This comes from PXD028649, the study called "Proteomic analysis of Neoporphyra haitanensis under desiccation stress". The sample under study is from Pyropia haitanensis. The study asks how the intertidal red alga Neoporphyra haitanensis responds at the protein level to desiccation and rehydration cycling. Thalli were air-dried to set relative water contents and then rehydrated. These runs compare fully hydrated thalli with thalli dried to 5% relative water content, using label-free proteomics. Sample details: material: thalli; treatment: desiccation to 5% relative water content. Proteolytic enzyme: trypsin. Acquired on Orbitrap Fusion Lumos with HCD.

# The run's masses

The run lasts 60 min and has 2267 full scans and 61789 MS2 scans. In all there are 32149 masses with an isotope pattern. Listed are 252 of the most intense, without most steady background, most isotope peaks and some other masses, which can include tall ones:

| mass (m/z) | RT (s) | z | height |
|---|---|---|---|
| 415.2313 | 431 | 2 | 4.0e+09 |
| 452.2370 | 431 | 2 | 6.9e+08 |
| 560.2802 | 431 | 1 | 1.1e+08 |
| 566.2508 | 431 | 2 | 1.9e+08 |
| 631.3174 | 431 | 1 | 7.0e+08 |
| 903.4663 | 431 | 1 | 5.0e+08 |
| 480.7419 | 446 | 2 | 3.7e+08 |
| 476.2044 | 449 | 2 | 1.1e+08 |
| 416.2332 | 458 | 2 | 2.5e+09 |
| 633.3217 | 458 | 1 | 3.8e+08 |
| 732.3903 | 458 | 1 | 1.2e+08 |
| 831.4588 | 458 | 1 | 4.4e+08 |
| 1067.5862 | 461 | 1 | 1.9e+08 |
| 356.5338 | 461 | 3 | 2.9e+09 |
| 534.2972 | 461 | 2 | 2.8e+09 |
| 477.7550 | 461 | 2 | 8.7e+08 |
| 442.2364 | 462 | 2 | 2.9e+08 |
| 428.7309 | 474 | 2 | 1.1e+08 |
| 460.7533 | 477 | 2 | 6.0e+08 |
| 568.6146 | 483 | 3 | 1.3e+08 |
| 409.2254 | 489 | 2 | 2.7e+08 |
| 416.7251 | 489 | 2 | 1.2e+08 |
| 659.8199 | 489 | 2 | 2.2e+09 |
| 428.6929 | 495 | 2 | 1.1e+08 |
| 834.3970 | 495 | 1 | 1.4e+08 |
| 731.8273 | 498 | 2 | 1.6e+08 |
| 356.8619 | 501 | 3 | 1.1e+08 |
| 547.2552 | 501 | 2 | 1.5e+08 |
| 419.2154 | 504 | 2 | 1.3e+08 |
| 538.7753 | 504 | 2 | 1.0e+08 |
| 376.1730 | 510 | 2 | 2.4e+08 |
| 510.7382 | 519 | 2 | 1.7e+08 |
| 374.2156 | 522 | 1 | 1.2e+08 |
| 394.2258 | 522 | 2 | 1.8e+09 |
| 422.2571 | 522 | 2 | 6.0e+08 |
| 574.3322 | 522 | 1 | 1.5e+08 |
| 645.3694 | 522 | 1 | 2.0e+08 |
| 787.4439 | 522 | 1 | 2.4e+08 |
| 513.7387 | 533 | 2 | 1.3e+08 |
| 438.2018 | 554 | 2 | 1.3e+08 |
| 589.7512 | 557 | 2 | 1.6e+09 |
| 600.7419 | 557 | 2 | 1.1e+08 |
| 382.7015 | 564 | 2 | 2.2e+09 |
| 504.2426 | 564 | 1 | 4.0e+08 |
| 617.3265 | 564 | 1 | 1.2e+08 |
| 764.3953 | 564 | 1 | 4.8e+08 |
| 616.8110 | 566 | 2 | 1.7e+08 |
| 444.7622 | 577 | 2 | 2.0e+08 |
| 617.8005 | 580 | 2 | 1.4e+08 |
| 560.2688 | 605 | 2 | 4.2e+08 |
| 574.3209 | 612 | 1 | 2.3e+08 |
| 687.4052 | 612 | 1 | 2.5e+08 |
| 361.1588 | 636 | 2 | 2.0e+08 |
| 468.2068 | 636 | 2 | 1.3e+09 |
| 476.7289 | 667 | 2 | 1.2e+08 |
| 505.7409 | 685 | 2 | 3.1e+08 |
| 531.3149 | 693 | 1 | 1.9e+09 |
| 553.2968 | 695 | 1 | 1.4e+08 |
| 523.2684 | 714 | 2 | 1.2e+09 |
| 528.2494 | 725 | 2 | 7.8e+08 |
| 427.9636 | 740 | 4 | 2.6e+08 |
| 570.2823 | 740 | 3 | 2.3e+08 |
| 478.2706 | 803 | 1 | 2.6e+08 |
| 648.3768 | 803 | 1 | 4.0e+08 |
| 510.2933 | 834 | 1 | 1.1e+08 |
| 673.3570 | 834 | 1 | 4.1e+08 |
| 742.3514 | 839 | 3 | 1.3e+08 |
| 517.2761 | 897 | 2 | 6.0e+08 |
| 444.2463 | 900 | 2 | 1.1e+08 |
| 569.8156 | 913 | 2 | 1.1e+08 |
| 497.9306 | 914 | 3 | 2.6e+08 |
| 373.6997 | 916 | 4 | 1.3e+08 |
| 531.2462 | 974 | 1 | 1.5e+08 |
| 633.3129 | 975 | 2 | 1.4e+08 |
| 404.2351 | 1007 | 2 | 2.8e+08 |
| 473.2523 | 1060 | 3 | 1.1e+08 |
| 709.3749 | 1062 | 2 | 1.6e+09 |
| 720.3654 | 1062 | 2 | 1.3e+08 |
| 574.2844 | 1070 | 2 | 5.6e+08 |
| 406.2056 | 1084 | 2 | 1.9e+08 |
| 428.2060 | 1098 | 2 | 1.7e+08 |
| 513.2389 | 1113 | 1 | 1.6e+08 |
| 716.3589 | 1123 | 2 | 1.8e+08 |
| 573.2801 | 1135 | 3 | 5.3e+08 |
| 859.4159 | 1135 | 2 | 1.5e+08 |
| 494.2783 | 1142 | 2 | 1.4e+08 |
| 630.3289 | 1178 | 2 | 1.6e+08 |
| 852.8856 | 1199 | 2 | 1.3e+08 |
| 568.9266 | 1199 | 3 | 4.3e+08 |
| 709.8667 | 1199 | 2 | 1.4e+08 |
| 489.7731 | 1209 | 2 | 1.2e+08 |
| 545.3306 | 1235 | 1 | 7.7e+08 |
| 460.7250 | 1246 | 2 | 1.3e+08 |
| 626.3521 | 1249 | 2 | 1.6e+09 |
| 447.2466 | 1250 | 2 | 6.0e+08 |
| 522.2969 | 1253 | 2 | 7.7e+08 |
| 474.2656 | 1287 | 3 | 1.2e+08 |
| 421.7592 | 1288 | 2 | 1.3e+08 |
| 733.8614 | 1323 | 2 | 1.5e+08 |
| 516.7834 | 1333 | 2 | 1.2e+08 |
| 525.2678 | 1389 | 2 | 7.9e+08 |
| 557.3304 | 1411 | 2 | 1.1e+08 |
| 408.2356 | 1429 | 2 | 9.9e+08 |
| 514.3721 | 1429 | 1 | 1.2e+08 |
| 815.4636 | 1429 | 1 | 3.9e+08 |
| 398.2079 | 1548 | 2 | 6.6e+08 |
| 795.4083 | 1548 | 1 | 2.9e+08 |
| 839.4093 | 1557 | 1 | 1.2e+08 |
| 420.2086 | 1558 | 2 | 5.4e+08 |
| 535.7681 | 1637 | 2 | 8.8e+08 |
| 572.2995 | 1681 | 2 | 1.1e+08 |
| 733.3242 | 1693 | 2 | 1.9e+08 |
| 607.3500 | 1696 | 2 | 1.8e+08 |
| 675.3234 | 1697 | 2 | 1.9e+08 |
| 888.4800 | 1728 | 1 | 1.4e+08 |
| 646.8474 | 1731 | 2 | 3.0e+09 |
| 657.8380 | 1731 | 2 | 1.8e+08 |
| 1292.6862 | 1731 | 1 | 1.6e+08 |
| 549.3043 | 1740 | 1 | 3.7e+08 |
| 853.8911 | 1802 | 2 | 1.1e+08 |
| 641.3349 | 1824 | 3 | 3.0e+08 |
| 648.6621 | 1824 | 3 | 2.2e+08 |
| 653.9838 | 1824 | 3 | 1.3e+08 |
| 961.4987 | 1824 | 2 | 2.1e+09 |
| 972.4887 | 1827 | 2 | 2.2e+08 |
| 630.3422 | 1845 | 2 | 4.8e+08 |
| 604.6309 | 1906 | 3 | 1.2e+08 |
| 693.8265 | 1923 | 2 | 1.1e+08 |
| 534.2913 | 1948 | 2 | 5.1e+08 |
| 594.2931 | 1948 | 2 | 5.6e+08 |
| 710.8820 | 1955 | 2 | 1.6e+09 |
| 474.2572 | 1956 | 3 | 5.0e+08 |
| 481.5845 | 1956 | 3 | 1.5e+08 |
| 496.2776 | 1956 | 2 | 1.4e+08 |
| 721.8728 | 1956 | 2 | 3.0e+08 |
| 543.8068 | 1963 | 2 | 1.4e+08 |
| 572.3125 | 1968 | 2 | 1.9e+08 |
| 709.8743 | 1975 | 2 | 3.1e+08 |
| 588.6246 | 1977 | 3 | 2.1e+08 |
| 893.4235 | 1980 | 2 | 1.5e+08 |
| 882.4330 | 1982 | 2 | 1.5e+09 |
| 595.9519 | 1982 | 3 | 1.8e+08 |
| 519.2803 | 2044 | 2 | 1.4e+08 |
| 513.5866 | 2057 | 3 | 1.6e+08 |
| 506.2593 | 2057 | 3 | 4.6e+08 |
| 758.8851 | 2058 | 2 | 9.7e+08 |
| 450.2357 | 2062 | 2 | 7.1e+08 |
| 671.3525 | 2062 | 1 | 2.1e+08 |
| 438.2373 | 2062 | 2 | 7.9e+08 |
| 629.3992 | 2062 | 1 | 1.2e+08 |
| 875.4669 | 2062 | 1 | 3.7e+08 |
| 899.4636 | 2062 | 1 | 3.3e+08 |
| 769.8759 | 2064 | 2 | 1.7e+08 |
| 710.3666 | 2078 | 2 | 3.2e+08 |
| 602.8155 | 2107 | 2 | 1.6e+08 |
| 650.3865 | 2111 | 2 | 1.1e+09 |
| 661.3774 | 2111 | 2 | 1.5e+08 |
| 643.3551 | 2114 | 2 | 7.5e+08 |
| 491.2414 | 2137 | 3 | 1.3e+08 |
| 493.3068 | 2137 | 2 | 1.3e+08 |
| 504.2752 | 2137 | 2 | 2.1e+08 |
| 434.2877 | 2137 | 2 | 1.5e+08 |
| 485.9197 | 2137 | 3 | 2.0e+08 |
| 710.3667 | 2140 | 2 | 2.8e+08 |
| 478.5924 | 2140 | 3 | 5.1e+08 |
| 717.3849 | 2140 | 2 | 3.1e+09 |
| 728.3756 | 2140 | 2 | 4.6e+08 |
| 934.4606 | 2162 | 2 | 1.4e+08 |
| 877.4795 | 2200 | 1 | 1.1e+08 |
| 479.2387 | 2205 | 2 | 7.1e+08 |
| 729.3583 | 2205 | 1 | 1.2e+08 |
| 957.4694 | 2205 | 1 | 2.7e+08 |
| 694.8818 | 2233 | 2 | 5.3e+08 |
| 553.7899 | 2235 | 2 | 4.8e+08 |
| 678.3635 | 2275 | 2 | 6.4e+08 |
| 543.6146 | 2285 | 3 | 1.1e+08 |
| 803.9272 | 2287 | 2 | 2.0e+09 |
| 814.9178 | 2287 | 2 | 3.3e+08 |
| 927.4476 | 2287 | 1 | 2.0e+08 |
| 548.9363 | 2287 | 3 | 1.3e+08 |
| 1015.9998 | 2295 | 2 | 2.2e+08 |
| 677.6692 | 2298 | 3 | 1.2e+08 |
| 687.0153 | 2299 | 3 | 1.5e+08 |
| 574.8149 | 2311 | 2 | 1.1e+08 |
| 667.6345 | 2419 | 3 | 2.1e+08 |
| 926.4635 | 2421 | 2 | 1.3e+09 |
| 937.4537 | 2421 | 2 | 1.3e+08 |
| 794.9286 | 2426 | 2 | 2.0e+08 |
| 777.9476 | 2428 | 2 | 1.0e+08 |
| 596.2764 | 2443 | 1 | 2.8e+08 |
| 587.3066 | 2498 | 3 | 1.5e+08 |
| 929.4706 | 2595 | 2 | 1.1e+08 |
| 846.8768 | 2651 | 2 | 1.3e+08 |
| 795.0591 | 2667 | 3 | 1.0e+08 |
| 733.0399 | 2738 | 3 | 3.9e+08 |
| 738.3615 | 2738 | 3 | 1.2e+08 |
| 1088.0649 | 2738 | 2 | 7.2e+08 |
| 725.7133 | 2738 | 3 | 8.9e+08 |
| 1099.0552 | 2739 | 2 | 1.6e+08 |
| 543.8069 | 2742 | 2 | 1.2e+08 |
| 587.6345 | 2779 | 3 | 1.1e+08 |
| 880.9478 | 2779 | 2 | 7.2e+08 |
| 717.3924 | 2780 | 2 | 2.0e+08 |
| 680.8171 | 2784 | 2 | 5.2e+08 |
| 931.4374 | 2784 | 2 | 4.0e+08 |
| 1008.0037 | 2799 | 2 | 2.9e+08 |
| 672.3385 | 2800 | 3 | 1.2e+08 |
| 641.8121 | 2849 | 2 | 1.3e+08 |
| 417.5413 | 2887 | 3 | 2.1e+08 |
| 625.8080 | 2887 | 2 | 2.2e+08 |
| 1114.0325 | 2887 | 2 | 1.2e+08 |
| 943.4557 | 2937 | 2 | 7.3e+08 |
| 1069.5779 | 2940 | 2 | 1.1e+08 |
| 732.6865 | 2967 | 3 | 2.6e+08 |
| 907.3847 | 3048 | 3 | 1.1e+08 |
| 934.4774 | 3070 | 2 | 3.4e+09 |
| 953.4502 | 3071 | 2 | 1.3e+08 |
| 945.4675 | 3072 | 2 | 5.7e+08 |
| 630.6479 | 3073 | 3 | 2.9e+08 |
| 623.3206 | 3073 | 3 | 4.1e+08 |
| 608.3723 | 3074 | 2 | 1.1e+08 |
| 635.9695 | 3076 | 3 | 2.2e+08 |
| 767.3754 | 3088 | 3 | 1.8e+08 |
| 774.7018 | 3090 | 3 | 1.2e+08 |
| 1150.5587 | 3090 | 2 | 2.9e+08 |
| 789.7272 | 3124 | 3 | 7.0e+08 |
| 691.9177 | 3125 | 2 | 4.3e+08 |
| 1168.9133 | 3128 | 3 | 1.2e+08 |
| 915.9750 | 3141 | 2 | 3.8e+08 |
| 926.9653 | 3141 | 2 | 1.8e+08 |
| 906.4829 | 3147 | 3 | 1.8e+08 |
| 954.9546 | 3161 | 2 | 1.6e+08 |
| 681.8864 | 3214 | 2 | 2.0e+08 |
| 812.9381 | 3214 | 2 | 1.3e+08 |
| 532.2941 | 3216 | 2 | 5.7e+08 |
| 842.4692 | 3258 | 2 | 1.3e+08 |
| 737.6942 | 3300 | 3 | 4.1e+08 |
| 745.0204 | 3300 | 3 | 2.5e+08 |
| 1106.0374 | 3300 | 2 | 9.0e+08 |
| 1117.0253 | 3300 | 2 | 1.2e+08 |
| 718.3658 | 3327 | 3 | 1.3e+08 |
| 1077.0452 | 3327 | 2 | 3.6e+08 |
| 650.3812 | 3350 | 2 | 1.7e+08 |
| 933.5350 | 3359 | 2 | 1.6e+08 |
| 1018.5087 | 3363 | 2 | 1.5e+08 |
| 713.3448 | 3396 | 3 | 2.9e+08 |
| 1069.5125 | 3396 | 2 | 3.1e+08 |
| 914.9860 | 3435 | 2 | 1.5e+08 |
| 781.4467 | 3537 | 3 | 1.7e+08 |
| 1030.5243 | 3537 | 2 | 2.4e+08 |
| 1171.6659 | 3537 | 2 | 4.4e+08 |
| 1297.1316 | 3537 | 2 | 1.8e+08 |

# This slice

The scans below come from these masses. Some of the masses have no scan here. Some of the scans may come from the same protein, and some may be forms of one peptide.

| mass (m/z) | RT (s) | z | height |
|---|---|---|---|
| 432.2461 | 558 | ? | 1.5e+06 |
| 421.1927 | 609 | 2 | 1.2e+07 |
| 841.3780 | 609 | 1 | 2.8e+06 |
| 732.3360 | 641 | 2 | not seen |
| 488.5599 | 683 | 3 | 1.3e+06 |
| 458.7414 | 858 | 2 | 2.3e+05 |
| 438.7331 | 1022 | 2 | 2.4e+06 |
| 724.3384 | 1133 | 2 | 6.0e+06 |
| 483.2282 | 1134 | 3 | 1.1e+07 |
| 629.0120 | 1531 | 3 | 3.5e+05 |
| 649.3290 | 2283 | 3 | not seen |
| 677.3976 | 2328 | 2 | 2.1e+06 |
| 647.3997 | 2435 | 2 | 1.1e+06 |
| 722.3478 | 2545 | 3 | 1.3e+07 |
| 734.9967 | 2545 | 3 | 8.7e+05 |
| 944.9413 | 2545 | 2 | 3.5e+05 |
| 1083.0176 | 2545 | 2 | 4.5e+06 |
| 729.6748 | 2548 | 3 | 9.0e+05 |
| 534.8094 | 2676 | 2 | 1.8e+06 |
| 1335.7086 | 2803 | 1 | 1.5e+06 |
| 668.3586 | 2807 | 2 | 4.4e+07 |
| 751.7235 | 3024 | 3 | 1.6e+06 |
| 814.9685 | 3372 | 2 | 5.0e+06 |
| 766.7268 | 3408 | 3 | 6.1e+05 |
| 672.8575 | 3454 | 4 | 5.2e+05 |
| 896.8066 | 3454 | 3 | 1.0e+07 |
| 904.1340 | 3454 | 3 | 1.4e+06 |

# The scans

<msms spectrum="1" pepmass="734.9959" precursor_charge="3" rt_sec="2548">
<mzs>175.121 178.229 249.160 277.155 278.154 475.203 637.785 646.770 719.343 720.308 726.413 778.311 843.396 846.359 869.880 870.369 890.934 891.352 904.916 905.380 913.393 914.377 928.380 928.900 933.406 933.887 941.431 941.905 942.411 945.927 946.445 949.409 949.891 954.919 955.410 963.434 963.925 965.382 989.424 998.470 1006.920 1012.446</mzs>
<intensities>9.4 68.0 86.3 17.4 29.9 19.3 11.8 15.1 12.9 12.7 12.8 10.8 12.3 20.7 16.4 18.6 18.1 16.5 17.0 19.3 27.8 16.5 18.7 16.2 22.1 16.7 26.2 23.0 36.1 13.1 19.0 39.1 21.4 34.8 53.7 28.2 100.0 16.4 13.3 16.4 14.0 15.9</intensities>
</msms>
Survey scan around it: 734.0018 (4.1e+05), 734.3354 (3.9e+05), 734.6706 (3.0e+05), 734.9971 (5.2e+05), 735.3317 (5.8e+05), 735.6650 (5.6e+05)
Proposed peptide: YLTSALFDEQREEAYAMK, carrying a calcium ion in place of two protons (+37.947 Da) at an undetermined site - 0.40
Source protein: Uncharacterized protein (I4F81_009630, A0ACC3CA54, Pyropia yezoensis), if the peptide is right
Peak identities: 249.160 (a2); 277.155 (b2); 278.154 (y2); 846.359 (b14 2+); 869.880 (y14 2+); 913.393 (y15 2+); 949.409 (b8); 954.919 (b16-NH3 2+); 955.410 (y16-NH3 2+); 963.434 (b16 2+); 963.925 (y16 2+)

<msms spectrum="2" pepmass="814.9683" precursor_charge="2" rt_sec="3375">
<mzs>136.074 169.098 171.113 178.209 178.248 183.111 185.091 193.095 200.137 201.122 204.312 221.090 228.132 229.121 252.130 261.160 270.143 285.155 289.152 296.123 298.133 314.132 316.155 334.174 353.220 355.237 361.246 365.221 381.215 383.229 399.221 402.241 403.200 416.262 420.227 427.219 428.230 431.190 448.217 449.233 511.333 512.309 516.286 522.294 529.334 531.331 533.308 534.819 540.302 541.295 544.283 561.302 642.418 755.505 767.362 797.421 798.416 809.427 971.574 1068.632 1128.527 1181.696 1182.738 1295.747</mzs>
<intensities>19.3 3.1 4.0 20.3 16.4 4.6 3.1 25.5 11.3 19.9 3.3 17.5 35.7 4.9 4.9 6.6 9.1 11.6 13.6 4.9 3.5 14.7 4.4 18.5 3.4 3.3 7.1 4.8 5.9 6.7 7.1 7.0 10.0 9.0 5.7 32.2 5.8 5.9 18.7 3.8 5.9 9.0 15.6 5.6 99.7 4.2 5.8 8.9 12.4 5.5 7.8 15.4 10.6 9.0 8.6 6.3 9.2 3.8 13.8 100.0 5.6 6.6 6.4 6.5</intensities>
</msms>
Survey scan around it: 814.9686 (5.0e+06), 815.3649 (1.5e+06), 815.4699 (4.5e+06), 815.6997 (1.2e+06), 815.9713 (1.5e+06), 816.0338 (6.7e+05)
Proposed peptide: GYLNLPSEIIPATLK - 0.99
Source protein: Uncharacterized protein (I4F81_007243, A0ACC3C421, Pyropia yezoensis)
Peak identities: 136.074 (imm. Y); 169.098 (int PA); 185.091 (int PS); 193.095 (a2); 200.137 (int LN-CO); 221.090 (b2); 228.132 (int LN); 270.143 (int PAT); 296.123 (int PSE-H2O); 314.132 (int PSE); 334.174 (b3); 361.246 (y3); 383.229 (int IPAT); 420.227 (a4); 427.219 (int LPSE); 431.190 (b4-NH3); 448.217 (b4); 511.333 (y5-H2O); 512.309 (y5-NH3); 529.334 (y5); 533.308 (a5); 534.819 (y10 2+); 540.302 (int PSEII); 544.283 (b5-NH3); 561.302 (b5); 642.418 (y6); 755.505 (y7); 971.574 (y9); 1068.632 (y10); 1181.696 (y11); 1295.747 (y12)

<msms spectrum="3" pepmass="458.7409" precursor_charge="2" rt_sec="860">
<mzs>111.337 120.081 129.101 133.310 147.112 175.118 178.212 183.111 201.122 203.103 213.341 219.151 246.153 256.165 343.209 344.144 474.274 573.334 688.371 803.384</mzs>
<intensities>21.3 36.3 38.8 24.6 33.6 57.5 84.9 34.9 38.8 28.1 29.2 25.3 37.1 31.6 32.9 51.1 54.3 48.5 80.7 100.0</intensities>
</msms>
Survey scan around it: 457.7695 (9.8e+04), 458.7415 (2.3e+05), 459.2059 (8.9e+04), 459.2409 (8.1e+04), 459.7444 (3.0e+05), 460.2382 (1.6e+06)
Proposed peptide: LDDVVEAR - 0.99
Source protein: Uncharacterized protein (I4F81_010311, A0ACC3CCA3, Pyropia yezoensis)
Peak identities: 175.118 (y1); 201.122 (a2); 246.153 (y2); 344.144 (b3); 474.274 (y4); 573.334 (y5); 688.371 (y6); 803.384 (y7)

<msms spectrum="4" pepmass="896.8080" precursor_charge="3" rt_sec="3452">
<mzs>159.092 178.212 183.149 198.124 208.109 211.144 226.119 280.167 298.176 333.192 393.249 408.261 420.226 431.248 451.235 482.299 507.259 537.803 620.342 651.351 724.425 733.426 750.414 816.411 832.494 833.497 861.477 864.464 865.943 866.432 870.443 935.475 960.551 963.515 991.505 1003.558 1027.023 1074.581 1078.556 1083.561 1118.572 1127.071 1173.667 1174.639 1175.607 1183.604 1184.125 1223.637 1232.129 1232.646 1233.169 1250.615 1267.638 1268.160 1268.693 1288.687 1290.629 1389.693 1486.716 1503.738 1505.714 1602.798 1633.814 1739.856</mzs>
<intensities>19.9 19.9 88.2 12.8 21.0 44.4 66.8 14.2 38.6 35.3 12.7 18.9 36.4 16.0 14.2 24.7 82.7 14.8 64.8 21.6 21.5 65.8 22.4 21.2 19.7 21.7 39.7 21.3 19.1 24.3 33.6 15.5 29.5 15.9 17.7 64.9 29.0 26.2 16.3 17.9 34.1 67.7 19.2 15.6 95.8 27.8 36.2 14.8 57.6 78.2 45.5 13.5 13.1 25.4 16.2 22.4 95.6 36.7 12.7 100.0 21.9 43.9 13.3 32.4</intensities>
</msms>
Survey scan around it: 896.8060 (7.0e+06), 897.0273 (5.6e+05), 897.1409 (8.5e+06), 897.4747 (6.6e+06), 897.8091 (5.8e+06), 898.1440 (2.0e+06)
Proposed peptide: GPAPLSLALEHVNVDGDGNVLLSSWK - 0.99
Source protein: Uncharacterized protein (I4F81_000658, A0ACC3BJB2, Pyropia yezoensis)
Peak identities: 159.092 (imm. W); 183.149 (int PL-CO); 198.124 (a3); 208.109 (b3-H2O); 211.144 (int PL); 226.119 (b3); 280.167 (int PLS-H2O); 298.176 (int PLS); 333.192 (y2); 420.226 (y3); 482.299 (int PLSLA); 507.259 (y4); 620.342 (y5); 733.426 (y6); 832.494 (y7); 870.443 (y16 2+); 991.505 (y18 2+); 1003.558 (y9); 1027.023 (y19 2+); 1083.561 (y20 2+); 1118.572 (y10); 1127.071 (y21 2+); 1175.607 (y11); 1183.604 (y22 2+); 1223.637 (y23-NH3 2+); 1232.129 (y23 2+); 1290.629 (y12); 1389.693 (y13); 1486.716 (y14-NH3); 1503.738 (y14); 1602.798 (y15); 1739.856 (y16)

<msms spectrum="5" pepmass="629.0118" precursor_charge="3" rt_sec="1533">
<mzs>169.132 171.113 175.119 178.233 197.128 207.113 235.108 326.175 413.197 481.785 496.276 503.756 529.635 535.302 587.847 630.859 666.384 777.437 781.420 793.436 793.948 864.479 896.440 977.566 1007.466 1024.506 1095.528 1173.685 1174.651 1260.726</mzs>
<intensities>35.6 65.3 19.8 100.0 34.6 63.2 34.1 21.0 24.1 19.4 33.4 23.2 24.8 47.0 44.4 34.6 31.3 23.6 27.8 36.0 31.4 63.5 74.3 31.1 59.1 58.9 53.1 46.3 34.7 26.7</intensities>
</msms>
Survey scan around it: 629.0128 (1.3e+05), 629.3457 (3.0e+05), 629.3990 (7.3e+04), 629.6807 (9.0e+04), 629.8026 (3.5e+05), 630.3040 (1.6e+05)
Proposed peptide: AVEPVESPVLSGGKPGPHK - 0.99
Source protein: Uncharacterized protein (I4F81_009630, A0ACC3CA54, Pyropia yezoensis)
Peak identities: 171.113 (b2); 326.175 (int VEP); 496.276 (b5); 535.302 (y5); 630.859 (y13 2+); 777.437 (y8); 793.436 (y16 2+); 864.479 (y9); 977.566 (y10); 1173.685 (y12); 1260.726 (y13)

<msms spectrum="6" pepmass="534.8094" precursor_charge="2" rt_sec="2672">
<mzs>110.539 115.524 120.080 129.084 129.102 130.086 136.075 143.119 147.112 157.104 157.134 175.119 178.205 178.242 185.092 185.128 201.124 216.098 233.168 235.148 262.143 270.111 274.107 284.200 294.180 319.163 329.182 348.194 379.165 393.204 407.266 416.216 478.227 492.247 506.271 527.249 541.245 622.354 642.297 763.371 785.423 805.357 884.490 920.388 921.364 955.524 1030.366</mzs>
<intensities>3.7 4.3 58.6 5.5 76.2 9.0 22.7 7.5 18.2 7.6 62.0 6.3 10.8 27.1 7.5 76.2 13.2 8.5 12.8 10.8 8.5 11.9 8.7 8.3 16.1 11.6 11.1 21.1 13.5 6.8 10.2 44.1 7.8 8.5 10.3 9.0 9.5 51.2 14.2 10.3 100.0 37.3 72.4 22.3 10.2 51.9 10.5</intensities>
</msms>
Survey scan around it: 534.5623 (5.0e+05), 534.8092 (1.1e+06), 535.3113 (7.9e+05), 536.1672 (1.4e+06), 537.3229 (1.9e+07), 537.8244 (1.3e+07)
Proposed peptide: LAVYSQLFK - 0.99
Source protein: Uncharacterized protein (I4F81_007243, A0ACC3C421, Pyropia yezoensis)
Peak identities: 120.080 (imm. F); 129.102 (y1-H2O); 130.086 (y1-NH3); 136.075 (imm. Y); 147.112 (y1); 157.134 (a2); 185.128 (b2); 216.098 (int SQ); 284.200 (b3); 294.180 (y2); 329.182 (int SQL); 407.266 (y3); 478.227 (int VYSQ); 492.247 (int YSQL); 622.354 (y5); 785.423 (y6); 884.490 (y7); 955.524 (y8)

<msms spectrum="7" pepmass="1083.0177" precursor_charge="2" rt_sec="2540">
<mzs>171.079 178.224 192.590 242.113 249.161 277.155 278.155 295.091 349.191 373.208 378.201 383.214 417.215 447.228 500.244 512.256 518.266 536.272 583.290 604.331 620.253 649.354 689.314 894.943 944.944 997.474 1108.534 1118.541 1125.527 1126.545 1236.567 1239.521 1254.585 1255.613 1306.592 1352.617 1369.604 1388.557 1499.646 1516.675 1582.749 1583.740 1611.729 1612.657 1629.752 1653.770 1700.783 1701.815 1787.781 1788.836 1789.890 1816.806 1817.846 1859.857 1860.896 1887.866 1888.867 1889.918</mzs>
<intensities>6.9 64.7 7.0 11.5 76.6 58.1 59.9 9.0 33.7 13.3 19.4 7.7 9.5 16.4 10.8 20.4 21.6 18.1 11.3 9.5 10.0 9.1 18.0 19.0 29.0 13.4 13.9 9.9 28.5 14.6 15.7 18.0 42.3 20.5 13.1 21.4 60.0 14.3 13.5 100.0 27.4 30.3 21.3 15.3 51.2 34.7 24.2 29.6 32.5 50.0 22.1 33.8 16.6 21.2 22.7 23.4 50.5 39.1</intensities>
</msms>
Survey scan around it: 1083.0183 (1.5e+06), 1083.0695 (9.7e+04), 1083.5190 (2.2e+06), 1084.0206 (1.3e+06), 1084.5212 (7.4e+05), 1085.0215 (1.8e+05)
Proposed peptide: YLTSALFDEQREEAYAMK - 0.99
Source protein: Uncharacterized protein (I4F81_009630, A0ACC3CA54, Pyropia yezoensis)
Peak identities: 249.161 (a2); 277.155 (b2); 278.155 (y2); 349.191 (y3); 373.208 (int LTSA); 378.201 (b3); 447.228 (b4-H2O); 512.256 (y4); 518.266 (b5-H2O); 536.272 (b5); 583.290 (y5); 649.354 (b6); 944.944 (y16 2+); 997.474 (y8); 1125.527 (y9); 1236.567 (y10-H2O); 1254.585 (y10); 1369.604 (y11); 1499.646 (y12-NH3); 1516.675 (y12); 1582.749 (b13); 1583.740 (b13 13C); 1611.729 (y13-H2O); 1629.752 (y13); 1653.770 (b14); 1700.783 (y14); 1788.836 (a15); 1816.806 (b15); 1887.866 (b16); 1888.867 (y16)

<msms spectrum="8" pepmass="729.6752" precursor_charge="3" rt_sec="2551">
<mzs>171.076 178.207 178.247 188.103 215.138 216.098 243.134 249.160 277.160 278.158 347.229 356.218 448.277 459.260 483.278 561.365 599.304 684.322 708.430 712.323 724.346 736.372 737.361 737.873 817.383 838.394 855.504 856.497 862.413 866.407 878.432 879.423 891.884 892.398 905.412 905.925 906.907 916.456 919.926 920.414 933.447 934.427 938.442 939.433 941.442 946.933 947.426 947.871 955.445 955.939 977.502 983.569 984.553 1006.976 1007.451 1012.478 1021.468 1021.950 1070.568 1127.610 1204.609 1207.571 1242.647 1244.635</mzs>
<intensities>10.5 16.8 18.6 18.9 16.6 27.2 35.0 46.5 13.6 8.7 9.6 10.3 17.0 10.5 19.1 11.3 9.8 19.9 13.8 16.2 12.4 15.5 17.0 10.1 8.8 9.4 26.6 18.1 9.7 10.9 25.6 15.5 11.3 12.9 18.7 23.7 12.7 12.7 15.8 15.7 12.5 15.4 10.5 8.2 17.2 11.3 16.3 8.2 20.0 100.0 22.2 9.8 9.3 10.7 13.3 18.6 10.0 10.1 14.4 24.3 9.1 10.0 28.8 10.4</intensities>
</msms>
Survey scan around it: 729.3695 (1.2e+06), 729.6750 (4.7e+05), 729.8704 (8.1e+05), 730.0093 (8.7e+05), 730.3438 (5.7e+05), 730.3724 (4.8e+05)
Proposed peptide: YLTSALFDEQREEAYAMK, carrying a sodium ion in place of a proton (+21.982 Da) at an undetermined site - 0.40
Source protein: Uncharacterized protein (I4F81_009630, A0ACC3CA54, Pyropia yezoensis), if the peptide is right
Peak identities: 249.160 (a2); 277.160 (b2); 278.158 (y2); 817.383 (y13-H2O 2+); 838.394 (b14 2+); 905.412 (y15 2+); 919.926 (b15 2+); 933.447 (b8); 946.933 (b16-NH3 2+); 947.426 (y16-NH3 2+); 955.445 (b16 2+); 955.939 (y16 2+); 1012.478 (y17 2+)

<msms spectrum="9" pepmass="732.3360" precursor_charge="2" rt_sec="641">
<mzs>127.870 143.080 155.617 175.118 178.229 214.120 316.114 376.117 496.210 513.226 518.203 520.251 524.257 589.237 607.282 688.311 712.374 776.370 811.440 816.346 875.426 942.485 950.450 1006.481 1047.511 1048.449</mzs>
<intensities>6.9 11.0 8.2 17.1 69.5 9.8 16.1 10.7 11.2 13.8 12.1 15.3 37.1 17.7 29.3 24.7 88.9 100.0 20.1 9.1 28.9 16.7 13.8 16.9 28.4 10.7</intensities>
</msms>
Proposed peptide: AAADEMVPDM[Oxidation]NKR - 0.99
Source protein: Uncharacterized protein (I4F81_000658, A0ACC3BJB2, Pyropia yezoensis)
Peak identities: 143.080 (b2); 175.118 (y1); 214.120 (b3); 316.114 (int ADE); 376.117 (int DEM); 589.237 (b6); 688.311 (b7); 712.374 (y6-CH4SO); 776.370 (y6); 811.440 (y7-CH4SO); 875.426 (y7); 942.485 (y8-CH4SO); 1006.481 (y8)

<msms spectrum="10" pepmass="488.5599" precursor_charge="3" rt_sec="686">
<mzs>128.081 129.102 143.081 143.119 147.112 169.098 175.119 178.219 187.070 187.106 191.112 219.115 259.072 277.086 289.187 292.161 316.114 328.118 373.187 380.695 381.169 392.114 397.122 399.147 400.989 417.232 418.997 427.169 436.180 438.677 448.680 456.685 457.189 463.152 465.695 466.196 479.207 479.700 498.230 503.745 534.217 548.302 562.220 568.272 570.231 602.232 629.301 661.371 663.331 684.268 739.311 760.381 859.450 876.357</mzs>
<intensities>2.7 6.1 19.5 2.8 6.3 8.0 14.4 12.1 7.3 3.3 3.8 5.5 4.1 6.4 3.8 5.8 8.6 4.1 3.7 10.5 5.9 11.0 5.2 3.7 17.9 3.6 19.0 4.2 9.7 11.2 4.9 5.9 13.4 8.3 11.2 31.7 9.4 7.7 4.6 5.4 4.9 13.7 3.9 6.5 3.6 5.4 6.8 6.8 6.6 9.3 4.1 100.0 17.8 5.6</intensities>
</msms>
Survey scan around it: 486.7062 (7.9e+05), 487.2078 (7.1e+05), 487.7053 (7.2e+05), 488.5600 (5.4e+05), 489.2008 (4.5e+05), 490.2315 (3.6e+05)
Proposed peptide: AAADEM[Oxidation]VPDMNKR - 0.99
Source protein: Uncharacterized protein (I4F81_000658, A0ACC3BJB2, Pyropia yezoensis)
Peak identities: 143.081 (b2); 175.119 (y1); 316.114 (int ADE); 380.695 (y6 2+); 392.114 (int DEM[Oxidation]); 463.152 (int ADEM[Oxidation]); 503.745 (y8 2+); 548.302 (y4); 568.272 (y9 2+); 663.331 (y5); 760.381 (y6); 859.450 (y7)

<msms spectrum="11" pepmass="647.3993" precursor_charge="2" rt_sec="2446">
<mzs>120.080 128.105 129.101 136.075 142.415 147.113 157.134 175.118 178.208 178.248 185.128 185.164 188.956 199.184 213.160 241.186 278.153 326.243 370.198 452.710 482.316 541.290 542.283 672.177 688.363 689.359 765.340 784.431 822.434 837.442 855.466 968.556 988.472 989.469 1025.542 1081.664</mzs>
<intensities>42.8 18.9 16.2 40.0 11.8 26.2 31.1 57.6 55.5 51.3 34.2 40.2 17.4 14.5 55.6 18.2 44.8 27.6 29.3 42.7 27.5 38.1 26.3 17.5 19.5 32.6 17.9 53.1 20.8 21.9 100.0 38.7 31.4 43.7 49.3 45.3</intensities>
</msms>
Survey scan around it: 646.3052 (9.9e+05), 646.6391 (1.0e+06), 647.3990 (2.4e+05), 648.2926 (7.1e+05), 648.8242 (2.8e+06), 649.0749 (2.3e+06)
Proposed peptide: LVLIASNTPPLR - 0.99
Source protein: Uncharacterized protein (I4F81_012723, A0ACC3CK20, Pyropia yezoensis)
Peak identities: 175.118 (y1); 185.164 (a2); 213.160 (b2); 326.243 (b3); 482.316 (y4); 784.431 (y7); 855.466 (y8); 968.556 (y9)

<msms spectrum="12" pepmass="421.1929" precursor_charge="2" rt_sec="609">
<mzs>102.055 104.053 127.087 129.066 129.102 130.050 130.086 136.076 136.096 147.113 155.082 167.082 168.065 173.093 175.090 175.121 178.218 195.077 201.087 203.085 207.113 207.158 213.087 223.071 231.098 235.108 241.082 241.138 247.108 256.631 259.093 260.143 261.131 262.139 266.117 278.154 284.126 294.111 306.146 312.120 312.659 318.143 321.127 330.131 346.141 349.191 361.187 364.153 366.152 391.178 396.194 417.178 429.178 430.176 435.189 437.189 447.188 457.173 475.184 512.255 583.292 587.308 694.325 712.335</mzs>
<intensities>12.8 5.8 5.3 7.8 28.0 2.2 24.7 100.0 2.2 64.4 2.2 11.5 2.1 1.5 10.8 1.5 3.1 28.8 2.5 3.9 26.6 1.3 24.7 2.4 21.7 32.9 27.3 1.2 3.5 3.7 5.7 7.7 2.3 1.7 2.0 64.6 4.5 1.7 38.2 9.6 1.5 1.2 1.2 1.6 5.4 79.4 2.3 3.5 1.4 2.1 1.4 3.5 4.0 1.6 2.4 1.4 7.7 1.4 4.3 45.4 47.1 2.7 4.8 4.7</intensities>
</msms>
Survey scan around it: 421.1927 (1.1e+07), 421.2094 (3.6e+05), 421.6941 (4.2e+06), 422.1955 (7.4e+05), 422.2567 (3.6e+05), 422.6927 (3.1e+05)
Relative to scan 7, this peptide measures about 1323.65 Da lighter. Recurring here: that scan's y2, y3, y4 and y5. Moved by the same mass: that scan's b13 to 259.093 (b2 here).
Proposed peptide: EEAYAMK - 0.99
Source protein: Uncharacterized protein (I4F81_009630, A0ACC3CA54, Pyropia yezoensis)
Peak identities: 102.055 (a1); 104.053 (imm. M); 129.102 (y1-H2O); 130.086 (y1-NH3); 136.076 (imm. Y); 147.113 (y1); 173.093 (int EA-CO); 175.090 (int AM-CO); 201.087 (int EA); 203.085 (int AM); 207.113 (int AY-CO); 231.098 (a2); 235.108 (int AY); 241.082 (b2-H2O); 256.631 (y4 2+); 259.093 (b2); 260.143 (y2-H2O); 278.154 (y2); 306.146 (int AYA); 312.120 (b3-H2O); 330.131 (b3); 346.141 (int EAY-H2O); 349.191 (y3); 364.153 (int EAY); 366.152 (int YAM); 435.189 (int EAYA); 437.189 (int AYAM); 475.184 (b4-H2O); 512.255 (y4); 583.292 (y5); 694.325 (y6-H2O); 712.335 (y6)

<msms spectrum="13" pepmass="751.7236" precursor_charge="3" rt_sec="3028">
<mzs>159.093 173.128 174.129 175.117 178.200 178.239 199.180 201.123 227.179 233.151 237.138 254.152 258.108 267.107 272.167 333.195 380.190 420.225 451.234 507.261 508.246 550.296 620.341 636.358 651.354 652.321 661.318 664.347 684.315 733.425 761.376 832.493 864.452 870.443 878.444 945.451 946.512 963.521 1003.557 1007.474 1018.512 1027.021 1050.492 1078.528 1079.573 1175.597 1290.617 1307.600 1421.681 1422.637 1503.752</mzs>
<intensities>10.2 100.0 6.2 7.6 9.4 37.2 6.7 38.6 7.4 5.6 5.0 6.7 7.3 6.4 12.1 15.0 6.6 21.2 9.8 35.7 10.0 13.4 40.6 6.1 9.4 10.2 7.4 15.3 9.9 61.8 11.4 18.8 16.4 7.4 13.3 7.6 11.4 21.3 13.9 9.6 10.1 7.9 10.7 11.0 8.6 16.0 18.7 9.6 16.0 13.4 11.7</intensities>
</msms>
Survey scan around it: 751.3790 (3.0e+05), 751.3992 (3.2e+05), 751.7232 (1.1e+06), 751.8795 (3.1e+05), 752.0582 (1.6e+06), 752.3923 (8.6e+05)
Against scan 4, the neutral mass is about 435.25 Da lighter. The peaks in common include that scan's y6, y7, y9, y11, y12, y14, y16 2+ and y19 2+.
Proposed peptide: SLALEHVNVDGDGNVLLSSWK - 0.99
Source protein: Uncharacterized protein (I4F81_000658, A0ACC3BJB2, Pyropia yezoensis)
Peak identities: 159.093 (imm. W); 173.128 (a2); 201.123 (b2); 254.152 (b3-H2O); 267.107 (int EH); 333.195 (y2); 380.190 (int LEH); 420.225 (y3); 451.234 (int ALEH); 507.261 (y4); 620.341 (y5); 651.354 (b6); 733.425 (y6); 832.493 (y7); 864.452 (b8); 870.443 (y16 2+); 946.512 (b9-NH3); 963.521 (b9); 1003.557 (y9); 1018.512 (y19-NH3 2+); 1027.021 (y19 2+); 1175.597 (y11); 1290.617 (y12); 1307.600 (b13); 1421.681 (b14); 1503.752 (y14)

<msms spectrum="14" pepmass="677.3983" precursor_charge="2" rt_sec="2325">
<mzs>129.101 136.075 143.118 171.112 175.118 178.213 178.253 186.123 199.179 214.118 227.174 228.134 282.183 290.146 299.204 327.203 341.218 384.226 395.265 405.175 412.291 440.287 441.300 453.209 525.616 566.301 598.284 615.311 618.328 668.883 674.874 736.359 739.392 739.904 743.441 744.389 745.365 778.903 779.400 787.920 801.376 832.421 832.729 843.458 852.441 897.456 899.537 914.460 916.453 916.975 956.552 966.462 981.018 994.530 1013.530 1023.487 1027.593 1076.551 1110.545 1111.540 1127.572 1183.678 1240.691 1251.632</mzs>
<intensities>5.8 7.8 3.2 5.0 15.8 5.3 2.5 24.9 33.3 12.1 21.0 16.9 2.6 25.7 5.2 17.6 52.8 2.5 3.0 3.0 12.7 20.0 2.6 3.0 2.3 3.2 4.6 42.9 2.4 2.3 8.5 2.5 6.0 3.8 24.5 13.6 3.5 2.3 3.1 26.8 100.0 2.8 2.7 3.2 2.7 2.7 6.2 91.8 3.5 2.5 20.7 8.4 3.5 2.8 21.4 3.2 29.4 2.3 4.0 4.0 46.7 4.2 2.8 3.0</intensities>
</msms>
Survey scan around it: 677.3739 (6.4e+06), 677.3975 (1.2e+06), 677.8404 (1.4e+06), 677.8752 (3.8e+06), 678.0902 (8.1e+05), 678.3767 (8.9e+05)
Proposed peptide: AVGVAGGVPSAILSR - 0.80
Source protein: Uncharacterized protein (I4F81_004910, A0ACC3BWD5, Pyropia yezoensis), if the peptide is right
Peak identities: 143.118 (a2); 171.112 (b2); 175.118 (y1); 228.134 (b3); 327.203 (b4); 668.883 (prec-NH3 2+); 743.441 (y7); 899.537 (y9); 956.552 (y10); 1027.593 (y11); 1183.678 (y13)

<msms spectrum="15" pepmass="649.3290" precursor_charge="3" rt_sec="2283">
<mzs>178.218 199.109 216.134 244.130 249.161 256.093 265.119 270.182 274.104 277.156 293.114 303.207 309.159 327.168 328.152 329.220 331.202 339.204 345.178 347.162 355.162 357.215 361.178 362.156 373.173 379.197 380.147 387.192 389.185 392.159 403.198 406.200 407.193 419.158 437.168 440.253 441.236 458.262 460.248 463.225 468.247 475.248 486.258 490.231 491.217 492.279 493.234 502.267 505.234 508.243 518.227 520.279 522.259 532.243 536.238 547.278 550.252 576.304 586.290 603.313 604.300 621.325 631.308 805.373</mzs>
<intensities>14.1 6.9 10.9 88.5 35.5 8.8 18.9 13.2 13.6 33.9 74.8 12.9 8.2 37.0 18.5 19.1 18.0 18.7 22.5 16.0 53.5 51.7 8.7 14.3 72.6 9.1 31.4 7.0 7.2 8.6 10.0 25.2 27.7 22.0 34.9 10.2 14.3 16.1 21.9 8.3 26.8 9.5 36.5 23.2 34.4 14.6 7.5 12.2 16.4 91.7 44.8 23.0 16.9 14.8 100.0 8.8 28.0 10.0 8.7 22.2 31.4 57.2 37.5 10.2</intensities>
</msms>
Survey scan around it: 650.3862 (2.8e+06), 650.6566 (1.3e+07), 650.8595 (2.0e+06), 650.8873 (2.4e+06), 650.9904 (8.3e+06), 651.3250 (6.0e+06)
Proposed peptide: SAQFEHTLLITEDGVER selected as M+1 - 0.30; GAAAAVDANGGGVGYGRGGGRR - 0.25
Source protein: Uncharacterized protein (I4F81_005247, A0ACC3BXM7, Pyropia yezoensis), if the peptide is right
Peak identities (top candidate): 460.248 (y4); 621.325 (b11 2+); 805.373 (y7)

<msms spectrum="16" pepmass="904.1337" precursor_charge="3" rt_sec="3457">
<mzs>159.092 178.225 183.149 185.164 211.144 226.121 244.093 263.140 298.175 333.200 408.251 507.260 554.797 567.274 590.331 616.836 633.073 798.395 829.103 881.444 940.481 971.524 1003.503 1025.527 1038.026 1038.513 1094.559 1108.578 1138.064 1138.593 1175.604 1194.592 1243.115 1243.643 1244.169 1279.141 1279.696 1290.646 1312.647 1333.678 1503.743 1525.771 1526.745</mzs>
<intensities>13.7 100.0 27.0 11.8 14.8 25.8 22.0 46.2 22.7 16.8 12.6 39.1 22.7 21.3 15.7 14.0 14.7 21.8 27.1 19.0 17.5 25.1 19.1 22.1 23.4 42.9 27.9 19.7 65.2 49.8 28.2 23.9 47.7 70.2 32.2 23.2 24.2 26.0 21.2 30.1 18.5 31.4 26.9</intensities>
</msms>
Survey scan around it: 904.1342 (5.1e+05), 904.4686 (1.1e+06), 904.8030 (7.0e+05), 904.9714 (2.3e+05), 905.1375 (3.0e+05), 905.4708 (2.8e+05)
Proposed peptide: GPAPLSLALEHVNVDGDGNVLLSSWK and a sodium ion in place of a proton (+21.982 Da), position not fixed by the fragments - 0.40
Source protein: Uncharacterized protein (I4F81_000658, A0ACC3BJB2, Pyropia yezoensis), if the peptide is right
Peak identities: 159.092 (imm. W); 226.121 (b3); 298.175 (int PLS); 507.260 (y4); 554.797 (b11 2+); 829.103 (y23 3+); 971.524 (b10); 1038.026 (y19 2+); 1094.559 (y20 2+); 1108.578 (b11); 1138.064 (y21 2+); 1175.604 (y11); 1194.592 (y22 2+); 1243.115 (y23 2+); 1290.646 (y12); 1503.743 (y14)

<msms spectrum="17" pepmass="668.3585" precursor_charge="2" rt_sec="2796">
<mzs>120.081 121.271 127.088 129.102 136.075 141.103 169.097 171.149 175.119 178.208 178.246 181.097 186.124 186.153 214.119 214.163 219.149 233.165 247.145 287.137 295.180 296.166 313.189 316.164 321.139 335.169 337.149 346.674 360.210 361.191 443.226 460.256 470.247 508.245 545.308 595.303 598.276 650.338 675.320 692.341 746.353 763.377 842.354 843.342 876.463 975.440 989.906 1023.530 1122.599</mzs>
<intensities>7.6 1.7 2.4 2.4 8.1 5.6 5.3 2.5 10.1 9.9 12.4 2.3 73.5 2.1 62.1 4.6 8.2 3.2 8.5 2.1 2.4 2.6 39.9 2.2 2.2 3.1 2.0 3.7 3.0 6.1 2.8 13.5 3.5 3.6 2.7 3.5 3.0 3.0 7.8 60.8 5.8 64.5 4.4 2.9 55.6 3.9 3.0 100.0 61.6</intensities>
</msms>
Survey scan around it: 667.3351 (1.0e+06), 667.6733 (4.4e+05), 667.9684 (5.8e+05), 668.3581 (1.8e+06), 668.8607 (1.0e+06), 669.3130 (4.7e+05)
Proposed peptide: NVVFIAPSFGER - 0.99
Source protein: Uncharacterized protein (I4F81_009630, A0ACC3CA54, Pyropia yezoensis)
Peak identities: 120.081 (imm. F); 141.103 (int AP-CO); 169.097 (int AP); 175.119 (y1); 186.124 (a2); 214.119 (b2); 219.149 (int VF-CO); 247.145 (int VF); 287.137 (y2-NH3); 295.180 (b3-H2O); 296.166 (b3-NH3); 313.189 (b3); 346.674 (y6 2+); 443.226 (b4-NH3); 460.256 (b4); 508.245 (y4); 675.320 (y6-NH3); 692.341 (y6); 746.353 (y7-NH3); 763.377 (y7); 876.463 (y8); 1023.530 (y9); 1122.599 (y10)

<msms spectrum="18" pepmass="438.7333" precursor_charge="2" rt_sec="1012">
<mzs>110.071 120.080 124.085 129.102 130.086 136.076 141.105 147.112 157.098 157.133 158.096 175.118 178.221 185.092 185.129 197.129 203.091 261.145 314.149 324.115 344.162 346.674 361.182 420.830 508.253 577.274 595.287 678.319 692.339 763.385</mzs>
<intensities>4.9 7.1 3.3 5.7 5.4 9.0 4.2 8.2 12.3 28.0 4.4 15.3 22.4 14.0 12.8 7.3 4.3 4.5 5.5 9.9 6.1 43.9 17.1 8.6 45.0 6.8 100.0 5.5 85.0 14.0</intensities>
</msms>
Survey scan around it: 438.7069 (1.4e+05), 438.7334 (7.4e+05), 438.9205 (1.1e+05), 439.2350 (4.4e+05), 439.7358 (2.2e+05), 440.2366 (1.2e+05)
Compared with scan 17, the neutral mass is about 459.25 Da lighter. Recurring here: that scan's y1, y4, y6, y6 2+ and y7.
Proposed peptide: IAPSFGER - 0.99
Source protein: Uncharacterized protein (I4F81_009630, A0ACC3CA54, Pyropia yezoensis)
Peak identities: 120.080 (imm. F); 157.098 (int PS-CO); 157.133 (a2); 175.118 (y1); 185.092 (int PS); 185.129 (b2); 344.162 (y3-NH3); 346.674 (y6 2+); 361.182 (y3); 508.253 (y4); 577.274 (y5-H2O); 595.287 (y5); 692.339 (y6); 763.385 (y7)

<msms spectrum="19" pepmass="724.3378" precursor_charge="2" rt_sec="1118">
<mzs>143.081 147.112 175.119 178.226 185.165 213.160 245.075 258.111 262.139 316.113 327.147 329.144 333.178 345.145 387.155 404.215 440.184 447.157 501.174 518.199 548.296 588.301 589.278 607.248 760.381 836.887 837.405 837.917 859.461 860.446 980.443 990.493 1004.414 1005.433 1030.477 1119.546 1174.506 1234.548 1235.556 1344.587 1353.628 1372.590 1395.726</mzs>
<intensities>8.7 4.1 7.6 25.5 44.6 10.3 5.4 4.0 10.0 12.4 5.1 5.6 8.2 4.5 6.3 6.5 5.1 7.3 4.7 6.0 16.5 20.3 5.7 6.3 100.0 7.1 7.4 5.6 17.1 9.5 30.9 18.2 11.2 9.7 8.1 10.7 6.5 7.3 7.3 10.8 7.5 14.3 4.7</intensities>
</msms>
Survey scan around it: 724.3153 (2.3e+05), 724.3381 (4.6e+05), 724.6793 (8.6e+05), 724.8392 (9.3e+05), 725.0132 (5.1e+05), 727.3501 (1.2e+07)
Relative to scan 9, this peptide measures about 16.00 Da lighter. Shared peaks include that scan's b2 and y1. Shifted by that mass: scan 9's y6 to 760.381, y8 to 990.493.
Proposed peptide: AAADEMVPDMNKR - 0.99
Source protein: Uncharacterized protein (I4F81_000658, A0ACC3BJB2, Pyropia yezoensis)
Peak identities: 143.081 (b2); 175.119 (y1); 258.111 (int AAD); 316.113 (int ADE); 329.144 (b4); 387.155 (int AADE); 440.184 (b5-H2O); 447.157 (int ADEM); 548.296 (y4); 760.381 (y6); 859.461 (y7); 990.493 (y8); 1119.546 (y9); 1234.548 (y10); 1235.556 (y10 13C)

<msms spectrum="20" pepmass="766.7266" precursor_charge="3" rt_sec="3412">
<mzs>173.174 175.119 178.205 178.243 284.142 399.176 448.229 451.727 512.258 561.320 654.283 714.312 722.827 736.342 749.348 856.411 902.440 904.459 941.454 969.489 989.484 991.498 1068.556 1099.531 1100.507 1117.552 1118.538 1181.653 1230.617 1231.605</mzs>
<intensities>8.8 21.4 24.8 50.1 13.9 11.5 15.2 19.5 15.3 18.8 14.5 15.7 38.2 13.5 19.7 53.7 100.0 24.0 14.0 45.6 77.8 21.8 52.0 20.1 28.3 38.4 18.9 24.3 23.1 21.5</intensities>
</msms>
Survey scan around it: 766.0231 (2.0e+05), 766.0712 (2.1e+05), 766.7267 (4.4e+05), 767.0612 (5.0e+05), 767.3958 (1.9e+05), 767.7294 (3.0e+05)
Proposed peptide: KPTMPWDIVIQSPEDIAAMR - 0.90
Source protein: Uncharacterized protein (I4F81_005247, A0ACC3BXM7, Pyropia yezoensis)
Peak identities: 175.119 (y1); 284.142 (int PW); 448.229 (y4); 451.727 (y8 2+); 561.320 (y5); 856.411 (b7); 902.440 (y8); 969.489 (b8); 989.484 (y9); 1068.556 (b9); 1099.531 (y10-H2O); 1100.507 (y10-NH3); 1117.552 (y10); 1181.653 (b10); 1230.617 (y11)

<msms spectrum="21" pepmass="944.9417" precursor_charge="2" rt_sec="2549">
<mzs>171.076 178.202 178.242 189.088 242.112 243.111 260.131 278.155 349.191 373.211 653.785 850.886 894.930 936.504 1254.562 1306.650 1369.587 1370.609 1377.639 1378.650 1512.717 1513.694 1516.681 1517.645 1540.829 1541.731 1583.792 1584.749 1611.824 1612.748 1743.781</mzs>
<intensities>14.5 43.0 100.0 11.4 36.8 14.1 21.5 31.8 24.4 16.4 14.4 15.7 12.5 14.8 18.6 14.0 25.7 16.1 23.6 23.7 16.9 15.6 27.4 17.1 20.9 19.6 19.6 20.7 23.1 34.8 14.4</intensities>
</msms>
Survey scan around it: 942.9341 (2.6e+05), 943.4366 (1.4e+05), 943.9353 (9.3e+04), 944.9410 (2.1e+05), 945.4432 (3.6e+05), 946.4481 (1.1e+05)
Compared with scan 7, the neutral mass is about 276.15 Da lighter. The two peak together, so the shorter may have broken off the longer in the ion source. The peaks in common include scan 7's y2, y3, y10, y11 and y12. Moved by the same mass: scan 7's b6 to 373.211 (b4 here), b14 to 1377.639 (b12 here).
Proposed peptide: TSALFDEQREEAYAMK - 0.90
Source protein: Uncharacterized protein (I4F81_009630, A0ACC3CA54, Pyropia yezoensis)
Peak identities: 171.076 (b2-H2O); 189.088 (b2); 242.112 (b3-H2O); 278.155 (y2); 349.191 (y3); 373.211 (b4); 1254.562 (y10); 1369.587 (y11); 1377.639 (b12); 1378.650 (b12 13C); 1516.681 (y12); 1612.748 (y13-NH3)

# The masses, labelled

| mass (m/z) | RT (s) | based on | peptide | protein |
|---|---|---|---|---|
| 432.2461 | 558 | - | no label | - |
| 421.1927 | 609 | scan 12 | EEAYAMK | Uncharacterized protein (A0ACC3CA54) |
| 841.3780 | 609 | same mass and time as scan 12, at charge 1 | EEAYAMK | Uncharacterized protein (A0ACC3CA54) |
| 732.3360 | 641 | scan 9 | AAADEMVPDM[Oxidation]NKR | Uncharacterized protein (A0ACC3BJB2) |
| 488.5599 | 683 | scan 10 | AAADEM[Oxidation]VPDMNKR | Uncharacterized protein (A0ACC3BJB2) |
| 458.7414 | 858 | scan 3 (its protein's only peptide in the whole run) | LDDVVEAR | Uncharacterized protein (A0ACC3CCA3) (rests on one peptide) |
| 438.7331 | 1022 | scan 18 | IAPSFGER | Uncharacterized protein (A0ACC3CA54) |
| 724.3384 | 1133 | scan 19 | AAADEMVPDMNKR | Uncharacterized protein (A0ACC3BJB2) |
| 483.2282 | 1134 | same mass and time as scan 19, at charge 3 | AAADEMVPDMNKR | Uncharacterized protein (A0ACC3BJB2) |
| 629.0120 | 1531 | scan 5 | AVEPVESPVLSGGKPGPHK | Uncharacterized protein (A0ACC3CA54) |
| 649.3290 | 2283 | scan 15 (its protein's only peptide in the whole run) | SAQFEHTLLITEDGVER selected as M+1 (only a guess) | Uncharacterized protein (A0ACC3BXM7), if the peptide is right (rests on one peptide) |
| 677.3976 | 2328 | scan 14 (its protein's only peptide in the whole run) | AVGVAGGVPSAILSR (uncertain) | Uncharacterized protein (A0ACC3BWD5), if the peptide is right (rests on one peptide) |
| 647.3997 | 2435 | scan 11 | LVLIASNTPPLR | Uncharacterized protein (A0ACC3CK20) |
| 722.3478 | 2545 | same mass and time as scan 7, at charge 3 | YLTSALFDEQREEAYAMK | Uncharacterized protein (A0ACC3CA54) |
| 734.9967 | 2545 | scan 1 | YLTSALFDEQREEAYAMK and a calcium ion in place of two protons (+37.947 Da), position not fixed by the fragments (only a guess) | Uncharacterized protein (A0ACC3CA54), if the peptide is right |
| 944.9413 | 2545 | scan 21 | TSALFDEQREEAYAMK | Uncharacterized protein (A0ACC3CA54) |
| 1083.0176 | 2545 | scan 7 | YLTSALFDEQREEAYAMK | Uncharacterized protein (A0ACC3CA54) |
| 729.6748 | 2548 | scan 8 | YLTSALFDEQREEAYAMK plus a sodium ion in place of a proton (+21.982 Da), site not determined (only a guess) | Uncharacterized protein (A0ACC3CA54), if the peptide is right |
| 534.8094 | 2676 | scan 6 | LAVYSQLFK | Uncharacterized protein (A0ACC3C421) |
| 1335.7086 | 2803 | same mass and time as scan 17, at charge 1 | NVVFIAPSFGER | Uncharacterized protein (A0ACC3CA54) |
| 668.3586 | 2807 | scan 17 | NVVFIAPSFGER | Uncharacterized protein (A0ACC3CA54) |
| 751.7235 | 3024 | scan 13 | SLALEHVNVDGDGNVLLSSWK | Uncharacterized protein (A0ACC3BJB2) |
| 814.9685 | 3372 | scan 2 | GYLNLPSEIIPATLK | Uncharacterized protein (A0ACC3C421) |
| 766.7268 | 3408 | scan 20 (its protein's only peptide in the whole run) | KPTMPWDIVIQSPEDIAAMR | Uncharacterized protein (A0ACC3BXM7) (rests on one peptide) |
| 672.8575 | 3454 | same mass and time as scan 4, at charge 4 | GPAPLSLALEHVNVDGDGNVLLSSWK | Uncharacterized protein (A0ACC3BJB2) |
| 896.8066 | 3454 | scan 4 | GPAPLSLALEHVNVDGDGNVLLSSWK | Uncharacterized protein (A0ACC3BJB2) |
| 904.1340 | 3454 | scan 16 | GPAPLSLALEHVNVDGDGNVLLSSWK and a sodium ion in place of a proton (+21.982 Da), position not fixed by the fragments (only a guess) | Uncharacterized protein (A0ACC3BJB2), if the peptide is right |

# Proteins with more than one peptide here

- Scans 2 and 6: 2 peptides of Uncharacterized protein (I4F81_007243, A0ACC3C421, Pyropia yezoensis). These scans cover residues 9-17 and 79-93 of its 105 residues.
- Scans 4, 9, 10, 13 and 19: 3 peptides of Uncharacterized protein (I4F81_000658, A0ACC3BJB2, Pyropia yezoensis). These scans cover residues 129-141 and 266-291 of its 305 residues. Scan 16 may belong here too.
- Scans 5, 7, 12, 17, 18 and 21: 6 peptides of Uncharacterized protein (I4F81_009630, A0ACC3CA54, Pyropia yezoensis). These scans cover residues 523-541 and 609-638 of its 640 residues. Scans 1 and 8 may belong here too.